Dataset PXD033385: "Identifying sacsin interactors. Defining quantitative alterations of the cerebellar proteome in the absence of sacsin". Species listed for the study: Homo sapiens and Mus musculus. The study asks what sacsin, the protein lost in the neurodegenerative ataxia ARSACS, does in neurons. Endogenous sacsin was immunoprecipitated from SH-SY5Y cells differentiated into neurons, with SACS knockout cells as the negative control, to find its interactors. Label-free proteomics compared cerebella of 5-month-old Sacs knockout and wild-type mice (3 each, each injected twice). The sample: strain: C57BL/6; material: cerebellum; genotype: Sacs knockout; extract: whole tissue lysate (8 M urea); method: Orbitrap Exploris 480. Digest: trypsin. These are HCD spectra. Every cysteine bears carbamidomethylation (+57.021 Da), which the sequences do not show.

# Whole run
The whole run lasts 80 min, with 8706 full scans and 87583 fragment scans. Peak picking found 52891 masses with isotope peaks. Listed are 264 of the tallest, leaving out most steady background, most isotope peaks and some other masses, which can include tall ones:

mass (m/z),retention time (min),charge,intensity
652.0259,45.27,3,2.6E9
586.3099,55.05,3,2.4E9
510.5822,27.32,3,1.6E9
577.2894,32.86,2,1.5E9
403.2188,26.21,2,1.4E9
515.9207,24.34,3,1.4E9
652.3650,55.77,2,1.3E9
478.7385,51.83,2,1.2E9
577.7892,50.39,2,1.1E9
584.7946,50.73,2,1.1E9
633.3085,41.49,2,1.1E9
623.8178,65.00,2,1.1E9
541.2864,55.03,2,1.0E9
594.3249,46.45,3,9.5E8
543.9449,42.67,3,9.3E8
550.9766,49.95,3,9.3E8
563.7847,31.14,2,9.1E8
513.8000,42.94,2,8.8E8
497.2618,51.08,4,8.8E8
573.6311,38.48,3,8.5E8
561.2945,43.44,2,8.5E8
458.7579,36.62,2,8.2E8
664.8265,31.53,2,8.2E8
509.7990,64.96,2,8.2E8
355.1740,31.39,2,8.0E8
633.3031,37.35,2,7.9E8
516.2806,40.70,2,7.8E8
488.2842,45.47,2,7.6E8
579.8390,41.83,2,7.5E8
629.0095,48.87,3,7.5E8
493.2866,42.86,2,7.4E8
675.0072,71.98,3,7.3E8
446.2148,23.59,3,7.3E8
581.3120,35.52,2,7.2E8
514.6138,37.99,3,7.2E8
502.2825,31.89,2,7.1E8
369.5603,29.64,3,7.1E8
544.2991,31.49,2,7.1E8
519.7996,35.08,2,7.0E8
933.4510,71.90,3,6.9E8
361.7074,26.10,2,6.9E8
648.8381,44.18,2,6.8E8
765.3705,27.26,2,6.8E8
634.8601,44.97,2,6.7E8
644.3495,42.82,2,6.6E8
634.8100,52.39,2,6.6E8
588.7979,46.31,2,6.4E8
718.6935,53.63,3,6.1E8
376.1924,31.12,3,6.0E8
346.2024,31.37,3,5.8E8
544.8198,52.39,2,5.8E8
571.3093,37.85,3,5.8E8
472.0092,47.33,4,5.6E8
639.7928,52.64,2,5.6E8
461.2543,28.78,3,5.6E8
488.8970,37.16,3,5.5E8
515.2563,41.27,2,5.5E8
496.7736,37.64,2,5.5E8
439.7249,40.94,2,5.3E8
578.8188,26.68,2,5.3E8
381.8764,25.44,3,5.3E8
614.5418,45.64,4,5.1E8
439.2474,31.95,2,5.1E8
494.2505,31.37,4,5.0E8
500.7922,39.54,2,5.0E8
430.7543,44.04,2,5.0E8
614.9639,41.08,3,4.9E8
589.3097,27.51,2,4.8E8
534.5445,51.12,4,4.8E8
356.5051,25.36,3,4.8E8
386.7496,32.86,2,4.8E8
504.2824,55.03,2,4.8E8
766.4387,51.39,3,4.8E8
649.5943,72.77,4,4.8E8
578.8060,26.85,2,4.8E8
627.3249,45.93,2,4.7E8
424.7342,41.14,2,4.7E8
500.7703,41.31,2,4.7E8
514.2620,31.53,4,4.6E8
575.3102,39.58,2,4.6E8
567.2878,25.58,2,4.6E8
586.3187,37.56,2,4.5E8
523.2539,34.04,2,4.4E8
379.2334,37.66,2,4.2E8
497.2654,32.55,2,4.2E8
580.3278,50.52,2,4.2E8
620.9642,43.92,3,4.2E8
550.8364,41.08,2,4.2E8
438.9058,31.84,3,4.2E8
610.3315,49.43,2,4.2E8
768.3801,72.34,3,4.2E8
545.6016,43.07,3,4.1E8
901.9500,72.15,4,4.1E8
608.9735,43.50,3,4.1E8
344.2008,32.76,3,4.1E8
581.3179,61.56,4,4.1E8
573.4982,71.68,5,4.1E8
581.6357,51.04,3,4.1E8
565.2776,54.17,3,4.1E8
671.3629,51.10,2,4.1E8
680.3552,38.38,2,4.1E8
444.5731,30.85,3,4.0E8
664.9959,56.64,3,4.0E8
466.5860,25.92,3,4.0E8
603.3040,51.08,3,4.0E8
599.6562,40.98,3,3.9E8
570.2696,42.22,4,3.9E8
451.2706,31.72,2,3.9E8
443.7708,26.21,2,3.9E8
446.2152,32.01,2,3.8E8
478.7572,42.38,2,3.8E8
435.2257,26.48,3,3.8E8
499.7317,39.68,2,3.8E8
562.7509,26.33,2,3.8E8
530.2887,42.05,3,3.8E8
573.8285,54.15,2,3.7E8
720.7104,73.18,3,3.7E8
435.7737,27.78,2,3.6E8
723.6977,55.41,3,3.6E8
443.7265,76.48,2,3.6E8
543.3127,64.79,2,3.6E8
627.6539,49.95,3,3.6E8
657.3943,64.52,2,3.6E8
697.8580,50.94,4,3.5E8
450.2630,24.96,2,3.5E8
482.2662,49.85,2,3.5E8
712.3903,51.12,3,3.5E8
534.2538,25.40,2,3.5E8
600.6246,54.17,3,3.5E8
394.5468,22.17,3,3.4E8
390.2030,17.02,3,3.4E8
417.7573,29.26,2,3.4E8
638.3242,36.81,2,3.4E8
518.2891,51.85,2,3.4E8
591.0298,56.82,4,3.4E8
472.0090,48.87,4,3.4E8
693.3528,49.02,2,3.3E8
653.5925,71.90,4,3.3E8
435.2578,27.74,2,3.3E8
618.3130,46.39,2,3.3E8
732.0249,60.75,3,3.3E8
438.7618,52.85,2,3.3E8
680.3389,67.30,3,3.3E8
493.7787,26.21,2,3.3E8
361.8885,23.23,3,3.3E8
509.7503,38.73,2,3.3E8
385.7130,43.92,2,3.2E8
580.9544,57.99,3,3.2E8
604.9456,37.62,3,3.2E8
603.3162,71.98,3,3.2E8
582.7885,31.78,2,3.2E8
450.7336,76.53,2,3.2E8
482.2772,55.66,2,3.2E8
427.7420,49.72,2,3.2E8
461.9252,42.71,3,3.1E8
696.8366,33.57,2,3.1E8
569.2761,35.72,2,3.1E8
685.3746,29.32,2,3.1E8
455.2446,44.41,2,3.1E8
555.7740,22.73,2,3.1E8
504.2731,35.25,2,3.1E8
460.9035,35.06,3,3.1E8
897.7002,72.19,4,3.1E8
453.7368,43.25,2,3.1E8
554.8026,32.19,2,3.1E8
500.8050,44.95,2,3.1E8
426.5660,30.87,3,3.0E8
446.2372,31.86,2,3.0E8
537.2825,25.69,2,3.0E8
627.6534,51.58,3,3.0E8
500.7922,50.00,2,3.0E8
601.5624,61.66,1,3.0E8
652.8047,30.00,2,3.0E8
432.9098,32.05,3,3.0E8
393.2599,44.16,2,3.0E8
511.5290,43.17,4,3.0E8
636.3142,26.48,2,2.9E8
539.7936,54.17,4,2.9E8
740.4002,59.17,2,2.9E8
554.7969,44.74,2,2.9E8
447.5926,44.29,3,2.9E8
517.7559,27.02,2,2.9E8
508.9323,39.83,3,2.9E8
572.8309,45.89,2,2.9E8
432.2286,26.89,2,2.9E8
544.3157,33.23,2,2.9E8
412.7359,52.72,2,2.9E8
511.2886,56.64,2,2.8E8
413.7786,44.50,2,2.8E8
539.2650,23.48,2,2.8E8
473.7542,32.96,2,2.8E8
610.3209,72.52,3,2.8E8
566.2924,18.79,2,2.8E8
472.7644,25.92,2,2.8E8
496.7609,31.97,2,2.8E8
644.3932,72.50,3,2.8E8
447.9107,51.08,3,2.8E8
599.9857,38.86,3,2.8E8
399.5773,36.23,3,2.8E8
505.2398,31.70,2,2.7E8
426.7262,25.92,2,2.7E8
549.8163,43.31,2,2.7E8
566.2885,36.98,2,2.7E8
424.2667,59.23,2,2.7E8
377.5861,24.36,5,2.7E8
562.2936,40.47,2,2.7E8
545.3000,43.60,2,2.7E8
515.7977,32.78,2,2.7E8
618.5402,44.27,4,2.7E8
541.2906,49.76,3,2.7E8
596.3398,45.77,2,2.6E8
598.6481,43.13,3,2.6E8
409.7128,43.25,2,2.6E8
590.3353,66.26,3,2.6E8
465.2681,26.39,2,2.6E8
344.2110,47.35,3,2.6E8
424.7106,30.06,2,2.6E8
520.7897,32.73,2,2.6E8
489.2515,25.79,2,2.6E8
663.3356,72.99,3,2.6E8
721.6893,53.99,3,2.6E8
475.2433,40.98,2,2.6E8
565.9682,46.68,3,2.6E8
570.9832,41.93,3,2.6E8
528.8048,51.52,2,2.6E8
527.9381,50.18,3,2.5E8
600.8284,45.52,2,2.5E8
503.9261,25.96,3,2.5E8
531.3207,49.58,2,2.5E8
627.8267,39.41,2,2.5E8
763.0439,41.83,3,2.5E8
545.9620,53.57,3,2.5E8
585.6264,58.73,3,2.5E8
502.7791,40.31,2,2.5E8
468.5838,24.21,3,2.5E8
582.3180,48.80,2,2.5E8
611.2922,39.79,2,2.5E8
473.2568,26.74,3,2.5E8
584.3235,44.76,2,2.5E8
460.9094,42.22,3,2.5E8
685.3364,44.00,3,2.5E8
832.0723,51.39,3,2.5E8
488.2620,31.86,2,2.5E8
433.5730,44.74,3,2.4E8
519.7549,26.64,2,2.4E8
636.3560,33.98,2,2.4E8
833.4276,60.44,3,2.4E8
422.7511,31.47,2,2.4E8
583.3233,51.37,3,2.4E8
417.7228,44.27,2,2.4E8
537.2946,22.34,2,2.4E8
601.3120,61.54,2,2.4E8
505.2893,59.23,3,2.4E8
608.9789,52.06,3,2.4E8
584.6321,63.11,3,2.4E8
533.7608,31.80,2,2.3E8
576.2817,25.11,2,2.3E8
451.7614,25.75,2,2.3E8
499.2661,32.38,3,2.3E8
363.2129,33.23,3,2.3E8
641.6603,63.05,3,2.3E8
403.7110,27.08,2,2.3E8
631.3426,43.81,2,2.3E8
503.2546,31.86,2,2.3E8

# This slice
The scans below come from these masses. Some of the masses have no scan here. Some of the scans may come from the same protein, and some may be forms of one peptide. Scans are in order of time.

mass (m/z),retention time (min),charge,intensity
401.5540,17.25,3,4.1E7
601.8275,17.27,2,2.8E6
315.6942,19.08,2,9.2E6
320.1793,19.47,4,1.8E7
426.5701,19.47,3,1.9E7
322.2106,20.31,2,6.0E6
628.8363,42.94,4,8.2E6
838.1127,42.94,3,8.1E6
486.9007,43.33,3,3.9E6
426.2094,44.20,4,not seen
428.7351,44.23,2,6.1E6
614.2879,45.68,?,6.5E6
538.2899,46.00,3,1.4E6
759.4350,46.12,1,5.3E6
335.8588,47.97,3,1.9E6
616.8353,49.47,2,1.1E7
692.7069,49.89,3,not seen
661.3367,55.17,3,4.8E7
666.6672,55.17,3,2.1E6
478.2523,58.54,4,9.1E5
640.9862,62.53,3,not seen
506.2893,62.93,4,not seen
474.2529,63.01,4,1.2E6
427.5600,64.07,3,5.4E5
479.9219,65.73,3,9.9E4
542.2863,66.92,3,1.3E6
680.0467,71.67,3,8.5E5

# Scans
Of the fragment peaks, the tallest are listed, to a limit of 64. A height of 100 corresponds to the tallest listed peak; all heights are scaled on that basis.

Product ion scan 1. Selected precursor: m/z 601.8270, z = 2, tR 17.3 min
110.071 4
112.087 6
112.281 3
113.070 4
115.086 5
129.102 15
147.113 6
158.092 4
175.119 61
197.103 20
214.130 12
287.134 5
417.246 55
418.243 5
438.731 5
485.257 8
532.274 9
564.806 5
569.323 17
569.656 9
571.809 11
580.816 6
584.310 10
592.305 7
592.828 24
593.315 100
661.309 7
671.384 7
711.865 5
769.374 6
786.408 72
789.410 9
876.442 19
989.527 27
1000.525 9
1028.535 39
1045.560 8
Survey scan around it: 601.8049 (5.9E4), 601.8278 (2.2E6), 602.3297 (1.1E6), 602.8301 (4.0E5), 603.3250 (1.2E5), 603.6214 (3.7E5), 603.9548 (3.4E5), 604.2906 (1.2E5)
Possible sequences: {"GRLSKEDIER": 0.99}
Protein: Heat shock cognate 71 kDa protein (Hspa8, P63017)
Ions assigned: 175.119 y1 +R; 417.246 y3 +IE; 532.274 y4 +D; 661.309 y5 +E; 789.410 y6 +K; 876.442 y7 +S; 989.527 y8 +L; 214.130 b2 +GR; 671.384 b6; 786.408 b7 +D; 1028.535 b9 +IE; 158.092 y1-NH3; 287.134 y2-NH3; 564.806 y9-NH3++; 197.103 b2-NH3; 592.828 prec-H2O++; 593.315 prec-NH3++; 112.087 immonium R-NH3

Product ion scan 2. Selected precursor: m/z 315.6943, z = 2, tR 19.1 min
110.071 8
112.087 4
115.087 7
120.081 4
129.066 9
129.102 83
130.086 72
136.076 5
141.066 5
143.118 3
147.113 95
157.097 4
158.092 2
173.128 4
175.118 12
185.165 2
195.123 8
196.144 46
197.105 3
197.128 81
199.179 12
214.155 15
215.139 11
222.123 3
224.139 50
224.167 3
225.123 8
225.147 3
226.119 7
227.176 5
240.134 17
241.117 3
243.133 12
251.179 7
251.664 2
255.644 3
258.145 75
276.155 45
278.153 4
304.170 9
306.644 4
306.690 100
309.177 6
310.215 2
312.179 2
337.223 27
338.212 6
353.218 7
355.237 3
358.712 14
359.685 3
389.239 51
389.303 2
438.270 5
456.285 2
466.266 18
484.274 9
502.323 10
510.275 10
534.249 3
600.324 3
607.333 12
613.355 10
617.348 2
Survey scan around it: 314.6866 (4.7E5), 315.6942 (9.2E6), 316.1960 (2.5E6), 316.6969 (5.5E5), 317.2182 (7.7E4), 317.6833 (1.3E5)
Possible sequences: unassigned

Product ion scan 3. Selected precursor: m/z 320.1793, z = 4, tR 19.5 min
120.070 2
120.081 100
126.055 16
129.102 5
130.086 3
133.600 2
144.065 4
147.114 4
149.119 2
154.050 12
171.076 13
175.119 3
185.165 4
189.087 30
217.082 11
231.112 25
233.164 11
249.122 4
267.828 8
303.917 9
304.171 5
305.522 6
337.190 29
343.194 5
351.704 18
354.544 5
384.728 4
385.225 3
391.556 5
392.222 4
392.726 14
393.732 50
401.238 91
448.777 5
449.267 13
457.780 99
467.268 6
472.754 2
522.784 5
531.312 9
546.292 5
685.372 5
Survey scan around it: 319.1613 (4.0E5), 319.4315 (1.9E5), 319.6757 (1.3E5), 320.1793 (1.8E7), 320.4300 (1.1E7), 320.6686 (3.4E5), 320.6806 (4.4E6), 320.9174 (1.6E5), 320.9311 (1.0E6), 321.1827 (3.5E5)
Possible sequences: {"SEFLVRENRK": 0.99}
Protein: Transcriptional activator protein Pur-alpha (Pura, P42669) (or a close relative)
Ions assigned: 147.114 y1 +K; 351.704 y5++; 401.238 y6++ +V; 267.828 y6+++; 457.780 y7++ +L; 305.522 y7+++; 531.312 y8++ +F; 354.544 y8+++; 217.082 b2 +SE; 129.102 y1-H2O; 130.086 y1-NH3; 685.372 y5-NH3; 343.194 y5-NH3++; 392.726 y6-NH3++; 448.777 y7-H2O++; 449.267 y7-NH3++; 189.087 a2; 120.081 immonium F

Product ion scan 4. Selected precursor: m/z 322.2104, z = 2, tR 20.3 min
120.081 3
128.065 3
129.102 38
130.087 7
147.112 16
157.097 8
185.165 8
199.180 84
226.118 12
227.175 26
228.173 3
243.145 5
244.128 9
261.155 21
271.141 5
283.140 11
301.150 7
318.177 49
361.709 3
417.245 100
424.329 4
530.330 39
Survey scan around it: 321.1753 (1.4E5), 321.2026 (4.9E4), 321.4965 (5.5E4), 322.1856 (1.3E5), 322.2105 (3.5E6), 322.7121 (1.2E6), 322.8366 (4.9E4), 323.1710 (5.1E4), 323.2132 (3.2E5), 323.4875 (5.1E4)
Possible sequences: {"LLAAAGK": 0.90}
Protein: Ankyrin repeat domain-containing protein 30B (ANKRD30B, Q9BXX2, Homo sapiens) (or a close relative)
Ions assigned: 147.112 y1 +K; 417.245 y5; 530.330 y6 +L; 227.175 b2 +LL; 129.102 y1-H2O; 130.087 y1-NH3; 199.180 a2; 271.141 int. AAAG

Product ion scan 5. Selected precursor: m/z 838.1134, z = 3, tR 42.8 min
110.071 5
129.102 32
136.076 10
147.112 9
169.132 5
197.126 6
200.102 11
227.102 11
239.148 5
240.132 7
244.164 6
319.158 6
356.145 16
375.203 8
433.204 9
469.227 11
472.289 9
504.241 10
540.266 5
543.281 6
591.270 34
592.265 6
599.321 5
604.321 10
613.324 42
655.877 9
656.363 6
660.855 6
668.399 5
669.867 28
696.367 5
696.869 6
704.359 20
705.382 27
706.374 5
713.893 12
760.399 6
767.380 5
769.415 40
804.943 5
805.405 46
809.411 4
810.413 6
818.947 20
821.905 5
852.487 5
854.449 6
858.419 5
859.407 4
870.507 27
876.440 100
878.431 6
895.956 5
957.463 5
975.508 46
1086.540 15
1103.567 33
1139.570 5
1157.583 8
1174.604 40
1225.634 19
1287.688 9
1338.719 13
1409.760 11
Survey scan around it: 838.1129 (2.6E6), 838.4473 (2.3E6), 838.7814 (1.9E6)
Possible sequences: {"KQSKPVTTPEEIAQVATISANGDK": 0.99}
Protein: 60 kDa heat shock protein, mitochondrial (Hspd1, P63038)
Ions assigned: 147.112 y1 +K; 319.158 y3 +GD; 433.204 y4 +N; 504.241 y5 +A; 591.270 y6 +S; 704.359 y7 +I; 805.405 y8 +T; 876.440 y9 +A; 975.508 y10 +V; 1103.567 y11 +Q; 1174.604 y12 +A; 1287.688 y13 +I; 821.905 y16++ +PEE; 472.289 b4; 668.399 b6 +PV; 870.507 b8 +TT; 1225.634 b11 +PEE; 613.324 b11++; 1338.719 b12 +I; 669.867 b12++; 1409.760 b13 +A; 705.382 b13++; 769.415 b14++ +Q; 818.947 b15++ +V; 129.102 y1-H2O; 858.419 y9-H2O; 859.407 y9-NH3; 1086.540 y11-NH3; 543.281 y11-H2O++; 1157.583 y12-NH3; 239.148 b2-H2O; 240.132 b2-NH3; 852.487 b8-H2O; 604.321 b11-H2O++; 660.855 b12-H2O++; 696.869 b13-NH3++; 760.399 b14-H2O++; 169.132 int. PV-CO; 197.126 int. PV; 200.102 int. AQ; 227.102 int. PE; 356.145 int. PEE; 469.227 int. PEEI; 540.266 int. PEEIA

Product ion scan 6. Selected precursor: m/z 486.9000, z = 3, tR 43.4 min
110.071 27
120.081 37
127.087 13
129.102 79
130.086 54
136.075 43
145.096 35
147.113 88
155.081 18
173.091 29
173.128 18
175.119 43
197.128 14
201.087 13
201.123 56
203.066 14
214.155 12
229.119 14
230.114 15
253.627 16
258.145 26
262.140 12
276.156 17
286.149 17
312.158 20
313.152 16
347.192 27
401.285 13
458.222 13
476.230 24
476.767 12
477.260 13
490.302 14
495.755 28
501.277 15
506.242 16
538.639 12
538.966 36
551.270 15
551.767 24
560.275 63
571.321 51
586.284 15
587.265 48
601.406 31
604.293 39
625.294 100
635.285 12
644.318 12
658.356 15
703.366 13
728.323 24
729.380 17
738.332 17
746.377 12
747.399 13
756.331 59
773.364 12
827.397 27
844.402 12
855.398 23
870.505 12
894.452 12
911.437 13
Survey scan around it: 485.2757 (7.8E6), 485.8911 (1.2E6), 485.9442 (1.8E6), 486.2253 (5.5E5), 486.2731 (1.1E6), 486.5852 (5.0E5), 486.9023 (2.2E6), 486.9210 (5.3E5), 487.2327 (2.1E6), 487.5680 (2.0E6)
Possible sequences: {"(-18.01)-EDIERMVQEAEK": 0.75}
Protein: Heat shock cognate 71 kDa protein (Hspa8, P63017), if the peptide is right
Ions assigned: 147.113 y1 +K; 276.156 y2 +E; 347.192 y3 +A; 476.230 y4 +E; 604.293 y5 +Q; 703.366 y6 +V; 495.755 y8++ +RM; 560.275 y9++ +E; 625.294 b5; 313.152 b5++; 756.331 b6 +M; 855.398 b7 +V; 129.102 y1-H2O; 130.086 y1-NH3; 258.145 y2-H2O; 458.222 y4-H2O; 586.284 y5-H2O; 587.265 y5-NH3; 551.270 y9-H2O++; 551.767 y9-NH3++; 738.332 b6-H2O; 312.158 a3; 173.091 int. EA-CO; 201.087 int. EA; 201.123 int. DI-CO; 229.119 int. DI; 286.149 int. ER

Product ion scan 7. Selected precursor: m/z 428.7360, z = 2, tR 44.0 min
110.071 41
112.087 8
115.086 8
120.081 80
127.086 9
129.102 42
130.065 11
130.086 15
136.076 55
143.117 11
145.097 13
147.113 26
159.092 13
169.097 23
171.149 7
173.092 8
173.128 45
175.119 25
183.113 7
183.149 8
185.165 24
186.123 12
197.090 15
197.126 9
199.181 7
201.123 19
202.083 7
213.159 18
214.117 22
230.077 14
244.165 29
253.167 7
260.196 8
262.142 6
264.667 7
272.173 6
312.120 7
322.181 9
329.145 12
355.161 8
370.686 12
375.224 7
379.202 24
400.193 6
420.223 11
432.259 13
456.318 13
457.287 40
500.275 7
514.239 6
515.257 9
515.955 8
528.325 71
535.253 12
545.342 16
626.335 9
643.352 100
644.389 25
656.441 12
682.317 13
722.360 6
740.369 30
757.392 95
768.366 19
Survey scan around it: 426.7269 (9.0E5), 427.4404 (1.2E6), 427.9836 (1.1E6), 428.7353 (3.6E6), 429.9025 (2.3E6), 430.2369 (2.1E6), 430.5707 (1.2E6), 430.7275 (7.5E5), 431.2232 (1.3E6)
Possible sequences: {"VNDAGRPK": 0.99}
Protein: Heat shock cognate 71 kDa protein (Hspa8, P63017)
Ions assigned: 147.113 y1 +K; 244.165 y2 +P; 457.287 y4 +GR; 528.325 y5 +A; 264.667 y5++; 643.352 y6 +D; 322.181 y6++; 757.392 y7 +N; 379.202 y7++; 214.117 b2 +VN; 329.145 b3 +D; 129.102 y1-H2O; 130.086 y1-NH3; 740.369 y7-NH3; 370.686 y7-NH3++; 197.090 b2-NH3; 312.120 b3-NH3; 186.123 a2; 420.223 prec-NH3++; 202.083 int. ND-CO; 230.077 int. ND; 400.193 int. DAGR; 112.087 immonium R-NH3

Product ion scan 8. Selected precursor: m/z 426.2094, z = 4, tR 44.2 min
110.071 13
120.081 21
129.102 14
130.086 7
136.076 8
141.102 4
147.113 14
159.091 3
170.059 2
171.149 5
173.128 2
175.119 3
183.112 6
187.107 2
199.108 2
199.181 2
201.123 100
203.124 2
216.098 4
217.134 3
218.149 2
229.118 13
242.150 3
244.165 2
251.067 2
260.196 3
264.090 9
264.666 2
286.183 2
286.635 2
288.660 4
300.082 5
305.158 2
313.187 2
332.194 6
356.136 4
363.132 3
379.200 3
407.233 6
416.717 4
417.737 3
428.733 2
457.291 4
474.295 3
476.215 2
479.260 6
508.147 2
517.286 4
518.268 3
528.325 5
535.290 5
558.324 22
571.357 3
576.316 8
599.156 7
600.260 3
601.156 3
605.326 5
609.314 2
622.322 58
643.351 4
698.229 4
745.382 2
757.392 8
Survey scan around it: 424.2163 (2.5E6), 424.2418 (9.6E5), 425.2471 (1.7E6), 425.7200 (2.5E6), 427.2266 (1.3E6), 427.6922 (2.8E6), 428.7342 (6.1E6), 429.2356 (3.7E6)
Compared with scan 7, this peptide measures about 845.35 Da heavier. Shared peaks include that scan's y1, y2, y4, y5, y5++, y6, y7 and y7++.
Possible sequences: {"HW(+31.99)PFM(+15.99)VVNDAGRPK": 0.85}
Protein: Heat shock cognate 71 kDa protein (Hspa8, P63017)
Ions assigned: 147.113 y1 +K; 244.165 y2 +P; 457.291 y4 +GR; 528.325 y5 +A; 264.666 y5++; 643.351 y6 +D; 757.392 y7 +N; 379.200 y7++; 428.733 y8++ +V; 356.136 b2 +HW(+31.99); 600.260 b4 +PF; 129.102 y1-H2O; 130.086 y1-NH3; 313.187 int. VVN; 110.071 immonium H; 120.081 immonium F; 159.091 immonium W

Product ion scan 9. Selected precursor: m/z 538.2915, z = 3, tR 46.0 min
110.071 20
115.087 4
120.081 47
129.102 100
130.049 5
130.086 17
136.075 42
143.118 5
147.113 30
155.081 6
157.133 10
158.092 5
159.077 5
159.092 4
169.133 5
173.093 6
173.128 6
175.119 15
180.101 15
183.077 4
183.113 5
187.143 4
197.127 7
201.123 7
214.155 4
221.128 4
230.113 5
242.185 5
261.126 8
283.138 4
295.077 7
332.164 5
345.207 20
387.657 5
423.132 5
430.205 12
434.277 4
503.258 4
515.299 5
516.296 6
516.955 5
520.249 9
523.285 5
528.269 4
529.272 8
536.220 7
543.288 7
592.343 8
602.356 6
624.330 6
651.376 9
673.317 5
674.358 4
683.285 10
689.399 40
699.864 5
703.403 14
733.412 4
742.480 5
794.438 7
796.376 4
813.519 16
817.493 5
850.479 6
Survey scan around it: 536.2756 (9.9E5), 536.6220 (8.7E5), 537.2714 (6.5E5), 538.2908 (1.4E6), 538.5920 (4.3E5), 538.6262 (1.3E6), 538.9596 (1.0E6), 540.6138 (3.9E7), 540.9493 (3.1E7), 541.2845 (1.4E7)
Possible sequences: {"M(+15.99)M(+15.99)QIFIKPGGAFIK": 0.99}
Protein: DBIRD complex subunit ZNF326 (Znf326, O88291)
Ions assigned: 147.113 y1 +K; 592.343 y6; 689.399 y7 +P; 345.207 y7++; 817.493 y8 +K; 733.412 y13++; 295.077 b2 +M(+15.99)M(+15.99); 423.132 b3 +Q; 536.220 b4 +I; 683.285 b5 +F; 796.376 b6 +I; 129.102 y1-H2O; 130.086 y1-NH3; 242.185 y2-H2O; 651.376 y12-NH3++; 516.955 prec-CH4SO+++; 283.138 int. PGGA; 430.205 int. PGGAF; 543.288 int. PGGAFI; 120.081 immonium F

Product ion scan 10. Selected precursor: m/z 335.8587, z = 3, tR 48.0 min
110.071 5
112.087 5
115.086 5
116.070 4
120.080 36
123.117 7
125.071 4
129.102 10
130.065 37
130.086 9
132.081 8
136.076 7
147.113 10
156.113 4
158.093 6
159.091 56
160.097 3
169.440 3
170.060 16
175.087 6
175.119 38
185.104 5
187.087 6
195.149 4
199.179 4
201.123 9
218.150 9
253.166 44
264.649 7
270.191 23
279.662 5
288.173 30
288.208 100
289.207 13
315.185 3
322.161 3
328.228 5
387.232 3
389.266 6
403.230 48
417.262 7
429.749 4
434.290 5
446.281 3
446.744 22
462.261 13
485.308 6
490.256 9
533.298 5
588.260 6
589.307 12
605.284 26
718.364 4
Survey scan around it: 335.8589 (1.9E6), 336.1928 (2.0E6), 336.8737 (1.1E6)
Possible sequences: {"IRFWDIR": 0.99}
Protein: Autophagy-related protein 16-1 (Atg16l1, Q8C0J2)
Ions assigned: 175.119 y1 +R; 288.208 y2 +I; 403.230 y3 +D; 589.307 y4 +W; 446.744 y6++ +RF; 270.191 b2 +IR; 417.262 b3 +F; 718.364 b5 +WD; 158.093 y1-NH3; 253.166 b2-NH3; 389.266 a3; 490.256 int. RFW; 605.284 int. RFWD; 112.087 immonium R-NH3; 120.080 immonium F; 159.091 immonium W; 160.097 immonium W isotope

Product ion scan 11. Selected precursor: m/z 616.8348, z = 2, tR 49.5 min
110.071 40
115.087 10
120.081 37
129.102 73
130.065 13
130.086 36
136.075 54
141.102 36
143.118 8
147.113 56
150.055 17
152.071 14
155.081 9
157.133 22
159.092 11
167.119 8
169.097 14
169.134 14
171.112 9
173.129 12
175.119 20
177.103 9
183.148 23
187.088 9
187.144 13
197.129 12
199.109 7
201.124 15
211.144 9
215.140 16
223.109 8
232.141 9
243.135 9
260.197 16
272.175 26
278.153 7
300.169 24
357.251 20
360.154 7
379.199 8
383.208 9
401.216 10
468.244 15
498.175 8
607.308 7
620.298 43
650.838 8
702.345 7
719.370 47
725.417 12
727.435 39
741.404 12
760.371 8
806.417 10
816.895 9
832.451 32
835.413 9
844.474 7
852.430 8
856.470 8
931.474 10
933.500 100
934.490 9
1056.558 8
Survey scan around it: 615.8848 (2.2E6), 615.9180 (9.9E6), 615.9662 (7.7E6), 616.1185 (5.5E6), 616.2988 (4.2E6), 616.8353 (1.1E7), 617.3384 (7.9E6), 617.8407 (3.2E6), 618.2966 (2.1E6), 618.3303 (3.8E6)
Possible sequences: {"LWTLVSEQTR": 0.99}
Protein: Large ribosomal subunit protein uL15 (Rpl27a, P14115)
Ions assigned: 175.119 y1 +R; 620.298 y5; 719.370 y6 +V; 832.451 y7 +L; 933.500 y8 +T; 300.169 b2 +LW; 401.216 b3 +T; 702.345 y6-NH3; 383.208 b3-H2O; 272.175 a2; 159.092 immonium W

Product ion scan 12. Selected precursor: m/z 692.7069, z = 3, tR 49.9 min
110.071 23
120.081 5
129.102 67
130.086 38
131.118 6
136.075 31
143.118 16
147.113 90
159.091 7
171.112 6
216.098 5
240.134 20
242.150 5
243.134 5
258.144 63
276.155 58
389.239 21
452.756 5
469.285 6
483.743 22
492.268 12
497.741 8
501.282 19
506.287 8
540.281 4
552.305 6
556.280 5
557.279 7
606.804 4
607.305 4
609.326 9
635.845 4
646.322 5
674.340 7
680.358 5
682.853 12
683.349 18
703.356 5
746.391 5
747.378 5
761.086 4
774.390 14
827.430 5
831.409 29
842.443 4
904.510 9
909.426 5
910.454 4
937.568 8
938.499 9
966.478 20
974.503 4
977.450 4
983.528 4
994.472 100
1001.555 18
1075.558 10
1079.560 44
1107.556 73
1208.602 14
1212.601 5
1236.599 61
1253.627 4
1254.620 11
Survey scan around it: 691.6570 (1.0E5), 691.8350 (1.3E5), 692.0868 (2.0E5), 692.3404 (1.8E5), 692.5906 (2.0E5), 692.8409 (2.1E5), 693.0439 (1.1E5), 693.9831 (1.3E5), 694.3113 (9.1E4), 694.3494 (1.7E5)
Possible sequences: {"KADFILSYHPPIFRPM(+15.99)K": 0.90}
Protein: NIF3-like protein 1 (Nif3l1, Q9EQ80)
Ions assigned: 147.113 y1 +K; 904.510 y7; 452.756 y7++; 1001.555 y8 +P; 501.282 y8++; 974.503 y16++; 938.499 b8; 1075.558 b9 +H; 129.102 y1-H2O; 130.086 y1-NH3; 469.285 y8-CH4SO++; 110.071 immonium H; 120.081 immonium F; 136.075 immonium Y

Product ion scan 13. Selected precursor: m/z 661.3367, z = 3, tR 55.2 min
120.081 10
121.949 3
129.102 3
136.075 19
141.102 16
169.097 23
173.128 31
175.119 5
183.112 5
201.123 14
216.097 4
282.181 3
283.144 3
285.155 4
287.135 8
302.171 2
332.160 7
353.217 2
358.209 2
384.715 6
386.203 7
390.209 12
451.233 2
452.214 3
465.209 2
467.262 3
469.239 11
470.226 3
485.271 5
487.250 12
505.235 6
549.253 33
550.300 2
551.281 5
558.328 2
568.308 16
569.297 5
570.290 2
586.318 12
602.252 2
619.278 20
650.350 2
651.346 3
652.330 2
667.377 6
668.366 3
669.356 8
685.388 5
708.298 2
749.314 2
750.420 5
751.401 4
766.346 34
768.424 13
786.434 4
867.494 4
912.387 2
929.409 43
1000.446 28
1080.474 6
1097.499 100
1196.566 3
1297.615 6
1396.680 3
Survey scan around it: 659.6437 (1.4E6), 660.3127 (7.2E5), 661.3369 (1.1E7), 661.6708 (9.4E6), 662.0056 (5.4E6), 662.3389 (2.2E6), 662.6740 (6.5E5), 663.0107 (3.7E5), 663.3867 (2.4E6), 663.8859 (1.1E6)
Possible sequences: {"TVTNAVVTVPAYFNDSQR": 0.99}
Protein: Heat shock cognate 71 kDa protein (Hspa8, P63017)
Ions assigned: 175.119 y1 +R; 390.209 y3 +SQ; 505.235 y4 +D; 619.278 y5 +N; 766.346 y6 +F; 929.409 y7 +Y; 465.209 y7++; 1000.446 y8 +A; 1097.499 y9 +P; 549.253 y9++; 1196.566 y10 +V; 1297.615 y11 +T; 1396.680 y12 +V; 201.123 b2 +TV; 302.171 b3 +T; 487.250 b5 +NA; 586.318 b6 +V; 685.388 b7 +V; 786.434 b8 +T; 602.252 y5-NH3; 749.314 y6-NH3; 912.387 y7-NH3; 1080.474 y9-NH3; 183.112 b2-H2O; 469.239 b5-H2O; 470.226 b5-NH3; 568.308 b6-H2O; 569.297 b6-NH3; 667.377 b7-H2O; 668.366 b7-NH3; 768.424 b8-H2O; 867.494 b9-H2O; 173.128 a2; 141.102 int. PA-CO; 169.097 int. PA; 216.097 int. TN; 285.155 int. NAV; 287.135 int. TNA; 332.160 int. PAY; 386.203 int. VTNA; 708.298 int. PAYFND; 120.081 immonium F; 136.075 immonium Y

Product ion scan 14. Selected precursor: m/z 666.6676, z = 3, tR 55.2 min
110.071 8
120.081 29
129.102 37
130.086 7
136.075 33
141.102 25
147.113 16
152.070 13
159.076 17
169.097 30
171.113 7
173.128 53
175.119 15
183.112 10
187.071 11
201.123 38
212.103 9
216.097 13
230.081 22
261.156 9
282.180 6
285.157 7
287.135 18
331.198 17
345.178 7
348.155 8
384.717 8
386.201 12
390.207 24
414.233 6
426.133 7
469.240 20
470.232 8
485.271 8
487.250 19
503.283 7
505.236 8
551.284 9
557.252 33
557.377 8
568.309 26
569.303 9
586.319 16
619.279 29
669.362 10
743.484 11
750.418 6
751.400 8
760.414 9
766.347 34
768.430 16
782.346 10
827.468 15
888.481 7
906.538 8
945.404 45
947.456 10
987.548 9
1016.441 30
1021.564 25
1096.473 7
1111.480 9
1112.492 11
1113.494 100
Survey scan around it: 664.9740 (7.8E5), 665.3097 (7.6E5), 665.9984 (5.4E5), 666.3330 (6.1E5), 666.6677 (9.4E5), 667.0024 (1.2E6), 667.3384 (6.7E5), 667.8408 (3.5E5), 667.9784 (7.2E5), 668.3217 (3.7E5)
Possible sequences: unknown

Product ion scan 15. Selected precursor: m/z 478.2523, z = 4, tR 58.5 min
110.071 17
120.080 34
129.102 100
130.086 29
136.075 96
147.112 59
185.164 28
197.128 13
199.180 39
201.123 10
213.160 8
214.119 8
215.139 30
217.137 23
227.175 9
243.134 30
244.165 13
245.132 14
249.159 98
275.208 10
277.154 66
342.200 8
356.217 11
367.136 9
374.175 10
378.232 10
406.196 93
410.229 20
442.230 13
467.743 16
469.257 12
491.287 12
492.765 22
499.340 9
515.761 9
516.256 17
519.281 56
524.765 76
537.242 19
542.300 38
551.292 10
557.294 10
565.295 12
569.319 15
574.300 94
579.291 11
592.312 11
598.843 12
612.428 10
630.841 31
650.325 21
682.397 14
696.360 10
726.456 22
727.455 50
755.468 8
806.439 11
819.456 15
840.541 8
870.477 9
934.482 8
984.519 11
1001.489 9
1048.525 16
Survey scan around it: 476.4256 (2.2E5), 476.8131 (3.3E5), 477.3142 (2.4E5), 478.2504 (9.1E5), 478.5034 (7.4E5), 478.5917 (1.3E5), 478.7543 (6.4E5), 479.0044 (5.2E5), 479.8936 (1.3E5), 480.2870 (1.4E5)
Possible sequences: {"YIELMIVNDHLM(+15.99)FKK": 0.99}
Protein: Disintegrin and metalloproteinase domain-containing protein 22 (Adam22, Q9R1V6)
Ions assigned: 147.112 y1 +K; 275.208 y2 +K; 682.397 y5 +LM(+15.99)F; 819.456 y6 +H; 410.229 y6++; 934.482 y7 +D; 467.743 y7++; 1048.525 y8 +N; 524.765 y8++; 574.300 y9++ +V; 630.841 y10++ +I; 696.360 y11++ +M; 277.154 b2 +YI; 406.196 b3 +E; 519.281 b4 +L; 650.325 b5 +M; 129.102 y1-H2O; 130.086 y1-NH3; 378.232 y6-CH4SO++; 870.477 y7-CH4SO; 984.519 y8-CH4SO; 492.765 y8-CH4SO++; 515.761 y8-H2O++; 516.256 y8-NH3++; 542.300 y9-CH4SO++; 565.295 y9-H2O++; 598.843 y10-CH4SO++; 249.159 a2; 491.287 a4; 185.164 int. IV-CO; 213.160 int. IV; 214.119 int. VN; 215.139 int. IE-CO; 217.137 int. LM-CO; 243.134 int. IE; 245.132 int. LM; 356.217 int. IEL; 367.136 int. NDH; 374.175 int. ELM; 442.230 int. IVND; 110.071 immonium H; 120.080 immonium F; 136.075 immonium Y

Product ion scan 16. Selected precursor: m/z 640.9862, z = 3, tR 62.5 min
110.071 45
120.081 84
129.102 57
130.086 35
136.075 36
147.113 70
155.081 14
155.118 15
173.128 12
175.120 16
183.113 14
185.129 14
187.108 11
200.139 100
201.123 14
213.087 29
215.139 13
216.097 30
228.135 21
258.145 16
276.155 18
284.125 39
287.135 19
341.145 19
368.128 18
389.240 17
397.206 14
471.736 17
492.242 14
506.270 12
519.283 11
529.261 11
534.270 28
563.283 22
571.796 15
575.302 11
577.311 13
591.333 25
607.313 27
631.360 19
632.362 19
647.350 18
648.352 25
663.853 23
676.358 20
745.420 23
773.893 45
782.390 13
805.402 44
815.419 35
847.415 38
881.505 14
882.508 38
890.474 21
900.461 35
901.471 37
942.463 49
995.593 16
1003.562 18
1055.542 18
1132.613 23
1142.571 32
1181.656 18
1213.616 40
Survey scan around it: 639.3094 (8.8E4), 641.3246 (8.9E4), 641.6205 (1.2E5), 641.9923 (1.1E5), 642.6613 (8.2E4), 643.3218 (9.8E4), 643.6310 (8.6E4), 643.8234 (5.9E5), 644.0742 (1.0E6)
Possible sequences: {"NIM(+15.99)GYIASLHELASTER": 0.99}
Protein: Alsin (Als2, Q920R0)
Ions assigned: 175.120 y1 +R; 492.242 y4 +STE; 563.283 y5 +A; 676.358 y6 +L; 805.402 y7 +E; 942.463 y8 +H; 471.736 y8++; 1055.542 y9 +L; 1142.571 y10 +S; 571.796 y10++; 1213.616 y11 +A; 607.313 y11++; 663.853 y12++ +I; 773.893 y14++ +GY; 847.415 y15++ +M(+15.99); 228.135 b2 +NI; 287.135 y2-NH3; 815.419 y15-CH4SO++; 200.139 a2; 368.128 int. M(+15.99)GY; 110.071 immonium H; 136.075 immonium Y

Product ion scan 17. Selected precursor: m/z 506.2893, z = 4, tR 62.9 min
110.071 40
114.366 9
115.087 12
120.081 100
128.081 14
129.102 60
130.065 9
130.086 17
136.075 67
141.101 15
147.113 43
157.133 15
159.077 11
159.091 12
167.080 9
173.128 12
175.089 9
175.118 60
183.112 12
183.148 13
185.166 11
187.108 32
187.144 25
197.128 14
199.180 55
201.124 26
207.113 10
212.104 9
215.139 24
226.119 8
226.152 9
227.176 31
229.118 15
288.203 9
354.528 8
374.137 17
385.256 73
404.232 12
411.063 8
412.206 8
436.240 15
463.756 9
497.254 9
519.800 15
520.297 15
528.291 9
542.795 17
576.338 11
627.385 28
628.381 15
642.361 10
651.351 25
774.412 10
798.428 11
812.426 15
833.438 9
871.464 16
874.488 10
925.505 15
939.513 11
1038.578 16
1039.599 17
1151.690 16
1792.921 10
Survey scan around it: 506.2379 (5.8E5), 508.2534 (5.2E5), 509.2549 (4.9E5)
Possible sequences: {"LLEVDNRVVLPM(+15.99)ELPIR": 0.99}
Protein: Cytochrome c oxidase subunit 2 (Mtco2, P00405)
Ions assigned: 175.118 y1 +R; 288.203 y2 +I; 385.256 y3 +P; 627.385 y5 +EL; 774.412 y6 +M(+15.99); 871.464 y7 +P; 436.240 y7++; 227.176 b2 +LL; 939.513 b8; 1038.578 b9 +V; 519.800 b9++; 1151.690 b10 +L; 576.338 b10++; 199.180 a2; 374.137 int. PM(+15.99)E; 520.297 b9++ isotope

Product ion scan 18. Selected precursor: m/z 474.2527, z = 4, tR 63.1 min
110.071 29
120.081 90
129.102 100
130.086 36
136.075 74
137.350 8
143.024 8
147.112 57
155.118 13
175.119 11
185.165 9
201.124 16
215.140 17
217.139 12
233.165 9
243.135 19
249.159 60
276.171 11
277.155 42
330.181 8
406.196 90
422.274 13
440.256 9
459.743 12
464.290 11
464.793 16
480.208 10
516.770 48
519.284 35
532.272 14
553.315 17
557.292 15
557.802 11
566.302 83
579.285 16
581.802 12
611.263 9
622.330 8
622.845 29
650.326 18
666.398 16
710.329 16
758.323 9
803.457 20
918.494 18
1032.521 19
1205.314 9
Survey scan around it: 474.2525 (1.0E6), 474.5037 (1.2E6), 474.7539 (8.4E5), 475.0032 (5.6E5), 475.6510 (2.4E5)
Against scan 15, this peptide measures about 16.00 Da lighter. Shared peaks include scan 15's b2, b3, b4, b5 and y1. Moved by the same mass, divided by the ion's charge: scan 15's y5 to 666.398, y6 to 803.457, y7 to 918.494, y7++ to 459.743, y8 to 1032.521.
Possible sequences: {"YIELMIVNDHLMFKK": 0.99}
Protein: Disintegrin and metalloproteinase domain-containing protein 22 (Adam22, Q9R1V6)
Ions assigned: 147.112 y1 +K; 422.274 y3 +FK; 553.315 y4 +M; 666.398 y5 +L; 803.457 y6 +H; 918.494 y7 +D; 459.743 y7++; 1032.521 y8 +N; 516.770 y8++; 566.302 y9++ +V; 622.845 y10++ +I; 277.155 b2 +YI; 406.196 b3 +E; 519.284 b4 +L; 650.326 b5 +M; 129.102 y1-H2O; 130.086 y1-NH3; 557.292 y9-H2O++; 249.159 a2; 622.330 a5; 215.140 int. IE-CO; 243.135 int. IE; 276.171 int. FK; 110.071 immonium H; 120.081 immonium F; 136.075 immonium Y

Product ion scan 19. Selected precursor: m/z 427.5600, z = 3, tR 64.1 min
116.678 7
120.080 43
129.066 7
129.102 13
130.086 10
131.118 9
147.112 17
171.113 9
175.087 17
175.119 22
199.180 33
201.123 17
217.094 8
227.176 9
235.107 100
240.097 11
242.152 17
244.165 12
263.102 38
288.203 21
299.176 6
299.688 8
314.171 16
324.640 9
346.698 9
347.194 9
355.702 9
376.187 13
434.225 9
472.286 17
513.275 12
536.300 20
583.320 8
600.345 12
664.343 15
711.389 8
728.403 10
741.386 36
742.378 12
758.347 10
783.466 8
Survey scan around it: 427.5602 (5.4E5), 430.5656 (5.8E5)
Possible sequences: {"DFLLQQTM(+15.99)LR": 0.99}
Protein: Lactoylglutathione lyase (Glo1, Q9CPU0)
Ions assigned: 175.119 y1 +R; 288.203 y2 +L; 664.343 y5 +QTM(+15.99); 583.320 y9++; 263.102 b2 +DF; 376.187 b3 +L; 472.286 y4-CH4SO; 600.345 y5-CH4SO; 728.403 y6-CH4SO; 235.107 a2; 120.080 immonium F

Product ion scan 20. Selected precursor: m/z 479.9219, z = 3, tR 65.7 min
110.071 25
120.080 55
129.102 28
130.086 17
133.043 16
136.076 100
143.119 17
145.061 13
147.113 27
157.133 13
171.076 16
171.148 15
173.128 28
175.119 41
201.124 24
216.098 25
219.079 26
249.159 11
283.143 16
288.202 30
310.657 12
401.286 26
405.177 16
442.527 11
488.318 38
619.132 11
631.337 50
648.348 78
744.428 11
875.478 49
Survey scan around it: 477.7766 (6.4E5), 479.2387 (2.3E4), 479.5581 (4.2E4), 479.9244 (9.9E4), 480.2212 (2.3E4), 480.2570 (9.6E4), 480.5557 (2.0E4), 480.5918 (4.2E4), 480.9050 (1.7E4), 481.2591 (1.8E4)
Possible sequences: {"SGAAYIGGICSLLR": 0.99}
Protein: Disintegrin and metalloproteinase domain-containing protein 22 (Adam22, Q9R1V6)
Ions assigned: 175.119 y1 +R; 288.202 y2 +L; 401.286 y3 +L; 488.318 y4 +S; 648.348 y5 +C; 875.478 y8 +GGI; 145.061 b2 +SG; 216.098 b3 +A; 173.128 int. SL-CO; 201.124 int. SL; 133.043 immonium C(cam); 136.076 immonium Y

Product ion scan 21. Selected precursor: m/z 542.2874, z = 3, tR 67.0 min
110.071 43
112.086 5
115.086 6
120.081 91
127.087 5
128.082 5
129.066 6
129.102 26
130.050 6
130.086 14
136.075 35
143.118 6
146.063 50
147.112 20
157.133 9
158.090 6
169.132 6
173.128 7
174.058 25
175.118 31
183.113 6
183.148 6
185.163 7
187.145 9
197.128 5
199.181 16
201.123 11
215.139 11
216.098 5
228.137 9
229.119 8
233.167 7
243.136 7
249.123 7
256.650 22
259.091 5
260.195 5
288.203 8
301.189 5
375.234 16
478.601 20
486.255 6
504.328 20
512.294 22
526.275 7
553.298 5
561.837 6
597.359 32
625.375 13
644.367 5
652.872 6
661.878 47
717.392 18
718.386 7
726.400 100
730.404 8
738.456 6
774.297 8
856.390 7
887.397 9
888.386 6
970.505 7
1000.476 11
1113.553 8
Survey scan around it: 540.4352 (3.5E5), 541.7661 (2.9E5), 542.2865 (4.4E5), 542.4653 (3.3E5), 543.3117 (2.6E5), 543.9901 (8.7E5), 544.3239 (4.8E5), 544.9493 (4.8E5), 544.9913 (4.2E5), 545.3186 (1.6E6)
Possible sequences: {"(+42.01)-MEEADRILIHSLR": 0.99}
Protein: Coiled-coil domain-containing protein 22 (Ccdc22, Q9JIG7)
Ions assigned: 175.118 y1 +R; 288.203 y2 +L; 375.234 y3 +S; 512.294 y4 +H; 256.650 y4++; 625.375 y5 +I; 738.456 y6 +L; 504.328 y8++ +RI; 561.837 y9++ +D; 597.359 y10++ +A; 661.878 y11++ +E; 726.400 y12++ +E; 174.058 b1 +(+42.01)-M; 774.297 b6; 887.397 b7 +I; 1000.476 b8 +L; 1113.553 b9 +I; 158.090 y1-NH3; 652.872 y11-H2O++; 717.392 y12-H2O++; 146.063 a1; 173.128 int. SL-CO; 183.113 int. SL-H2O; 201.123 int. SL; 259.091 int. EE; 110.071 immonium H; 112.086 immonium R-NH3

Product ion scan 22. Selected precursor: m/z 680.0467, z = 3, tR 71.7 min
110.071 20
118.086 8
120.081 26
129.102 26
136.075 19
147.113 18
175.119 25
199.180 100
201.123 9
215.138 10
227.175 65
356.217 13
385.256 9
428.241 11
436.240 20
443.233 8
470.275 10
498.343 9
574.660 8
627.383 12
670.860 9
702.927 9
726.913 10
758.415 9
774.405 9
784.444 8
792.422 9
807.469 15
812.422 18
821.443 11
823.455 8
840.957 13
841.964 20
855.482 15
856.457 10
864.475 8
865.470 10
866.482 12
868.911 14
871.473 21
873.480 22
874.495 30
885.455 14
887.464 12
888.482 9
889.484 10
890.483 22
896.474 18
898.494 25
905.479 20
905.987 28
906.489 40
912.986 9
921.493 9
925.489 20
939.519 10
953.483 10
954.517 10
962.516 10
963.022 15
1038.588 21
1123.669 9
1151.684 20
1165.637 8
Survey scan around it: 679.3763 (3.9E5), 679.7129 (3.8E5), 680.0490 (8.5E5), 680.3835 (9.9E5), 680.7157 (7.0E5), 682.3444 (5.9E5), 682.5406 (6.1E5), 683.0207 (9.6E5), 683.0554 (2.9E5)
Relative to scan 17, the neutral mass is about 15.99 Da heavier. The peaks in common include scan 17's b2, b8, b9, b10, y1, y3, y5 and y6. Shifted by that mass: scan 17's y7 to 887.464.
Possible sequences: {"LLEVDNRVVLP(+15.99)M(+15.99)ELPIR": 0.70}
Protein: Cytochrome c oxidase subunit 2 (Mtco2, P00405), if the peptide is right
Ions assigned: 175.119 y1 +R; 385.256 y3 +PI; 498.343 y4 +L; 627.383 y5 +E; 774.405 y6 +M(+15.99); 887.464 y7 +P(+15.99); 792.422 y13++; 841.964 y14++ +V; 906.489 y15++ +E; 963.022 y16++ +L; 227.175 b2 +LL; 356.217 b3 +E; 939.519 b8; 470.275 b8++; 1038.588 b9 +V; 1151.684 b10 +L; 954.517 y16-NH3++; 199.180 a2

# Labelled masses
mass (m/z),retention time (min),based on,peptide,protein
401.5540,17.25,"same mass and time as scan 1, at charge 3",GRLSKEDIER,Hspa8
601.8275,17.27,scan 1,GRLSKEDIER,Hspa8
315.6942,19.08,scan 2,unlabelled,-
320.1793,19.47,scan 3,SEFLVRENRK,Pura (or a close relative)
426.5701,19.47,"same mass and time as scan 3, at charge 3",SEFLVRENRK,Pura (or a close relative)
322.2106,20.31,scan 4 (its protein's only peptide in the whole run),LLAAAGK,ANKRD30B (or a close relative) (rests on one peptide)
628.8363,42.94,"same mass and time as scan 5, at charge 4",KQSKPVTTPEEIAQVATISANGDK,Hspd1
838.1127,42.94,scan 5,KQSKPVTTPEEIAQVATISANGDK,Hspd1
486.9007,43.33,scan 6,(-18.01)-EDIERMVQEAEK (uncertain),"Hspa8, if the peptide is right"
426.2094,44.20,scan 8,HW(+31.99)PFM(+15.99)VVNDAGRPK,Hspa8
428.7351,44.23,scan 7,VNDAGRPK,Hspa8
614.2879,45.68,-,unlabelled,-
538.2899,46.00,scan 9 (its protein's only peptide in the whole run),M(+15.99)M(+15.99)QIFIKPGGAFIK,Znf326 (rests on one peptide)
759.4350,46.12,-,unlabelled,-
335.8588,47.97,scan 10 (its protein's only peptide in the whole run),IRFWDIR,Atg16l1 (rests on one peptide)
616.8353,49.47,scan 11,LWTLVSEQTR,Rpl27a
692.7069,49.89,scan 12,KADFILSYHPPIFRPM(+15.99)K,Nif3l1
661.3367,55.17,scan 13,TVTNAVVTVPAYFNDSQR,Hspa8
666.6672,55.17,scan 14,unlabelled,-
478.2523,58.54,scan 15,YIELMIVNDHLM(+15.99)FKK,Adam22
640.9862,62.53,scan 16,NIM(+15.99)GYIASLHELASTER,Als2
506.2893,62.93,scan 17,LLEVDNRVVLPM(+15.99)ELPIR,Mtco2
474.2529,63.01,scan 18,YIELMIVNDHLMFKK,Adam22
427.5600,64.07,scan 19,DFLLQQTM(+15.99)LR,Glo1
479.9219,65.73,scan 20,SGAAYIGGICSLLR,Adam22
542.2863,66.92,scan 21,(+42.01)-MEEADRILIHSLR,Ccdc22
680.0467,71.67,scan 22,LLEVDNRVVLP(+15.99)M(+15.99)ELPIR (uncertain),"Mtco2, if the peptide is right"

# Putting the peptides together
- Scans 1, 7, 8 and 13: 4 peptides of Heat shock cognate 71 kDa protein (Hspa8, P63017). These scans cover residues 89-102, 138-155 and 508-517 of its 646 residues. Scan 6 may belong here too.
- Scans 15, 18 and 20: 2 peptides of Disintegrin and metalloproteinase domain-containing protein 22 (Adam22, Q9R1V6). These scans cover residues 238-252 and 338-351 of its 904 residues.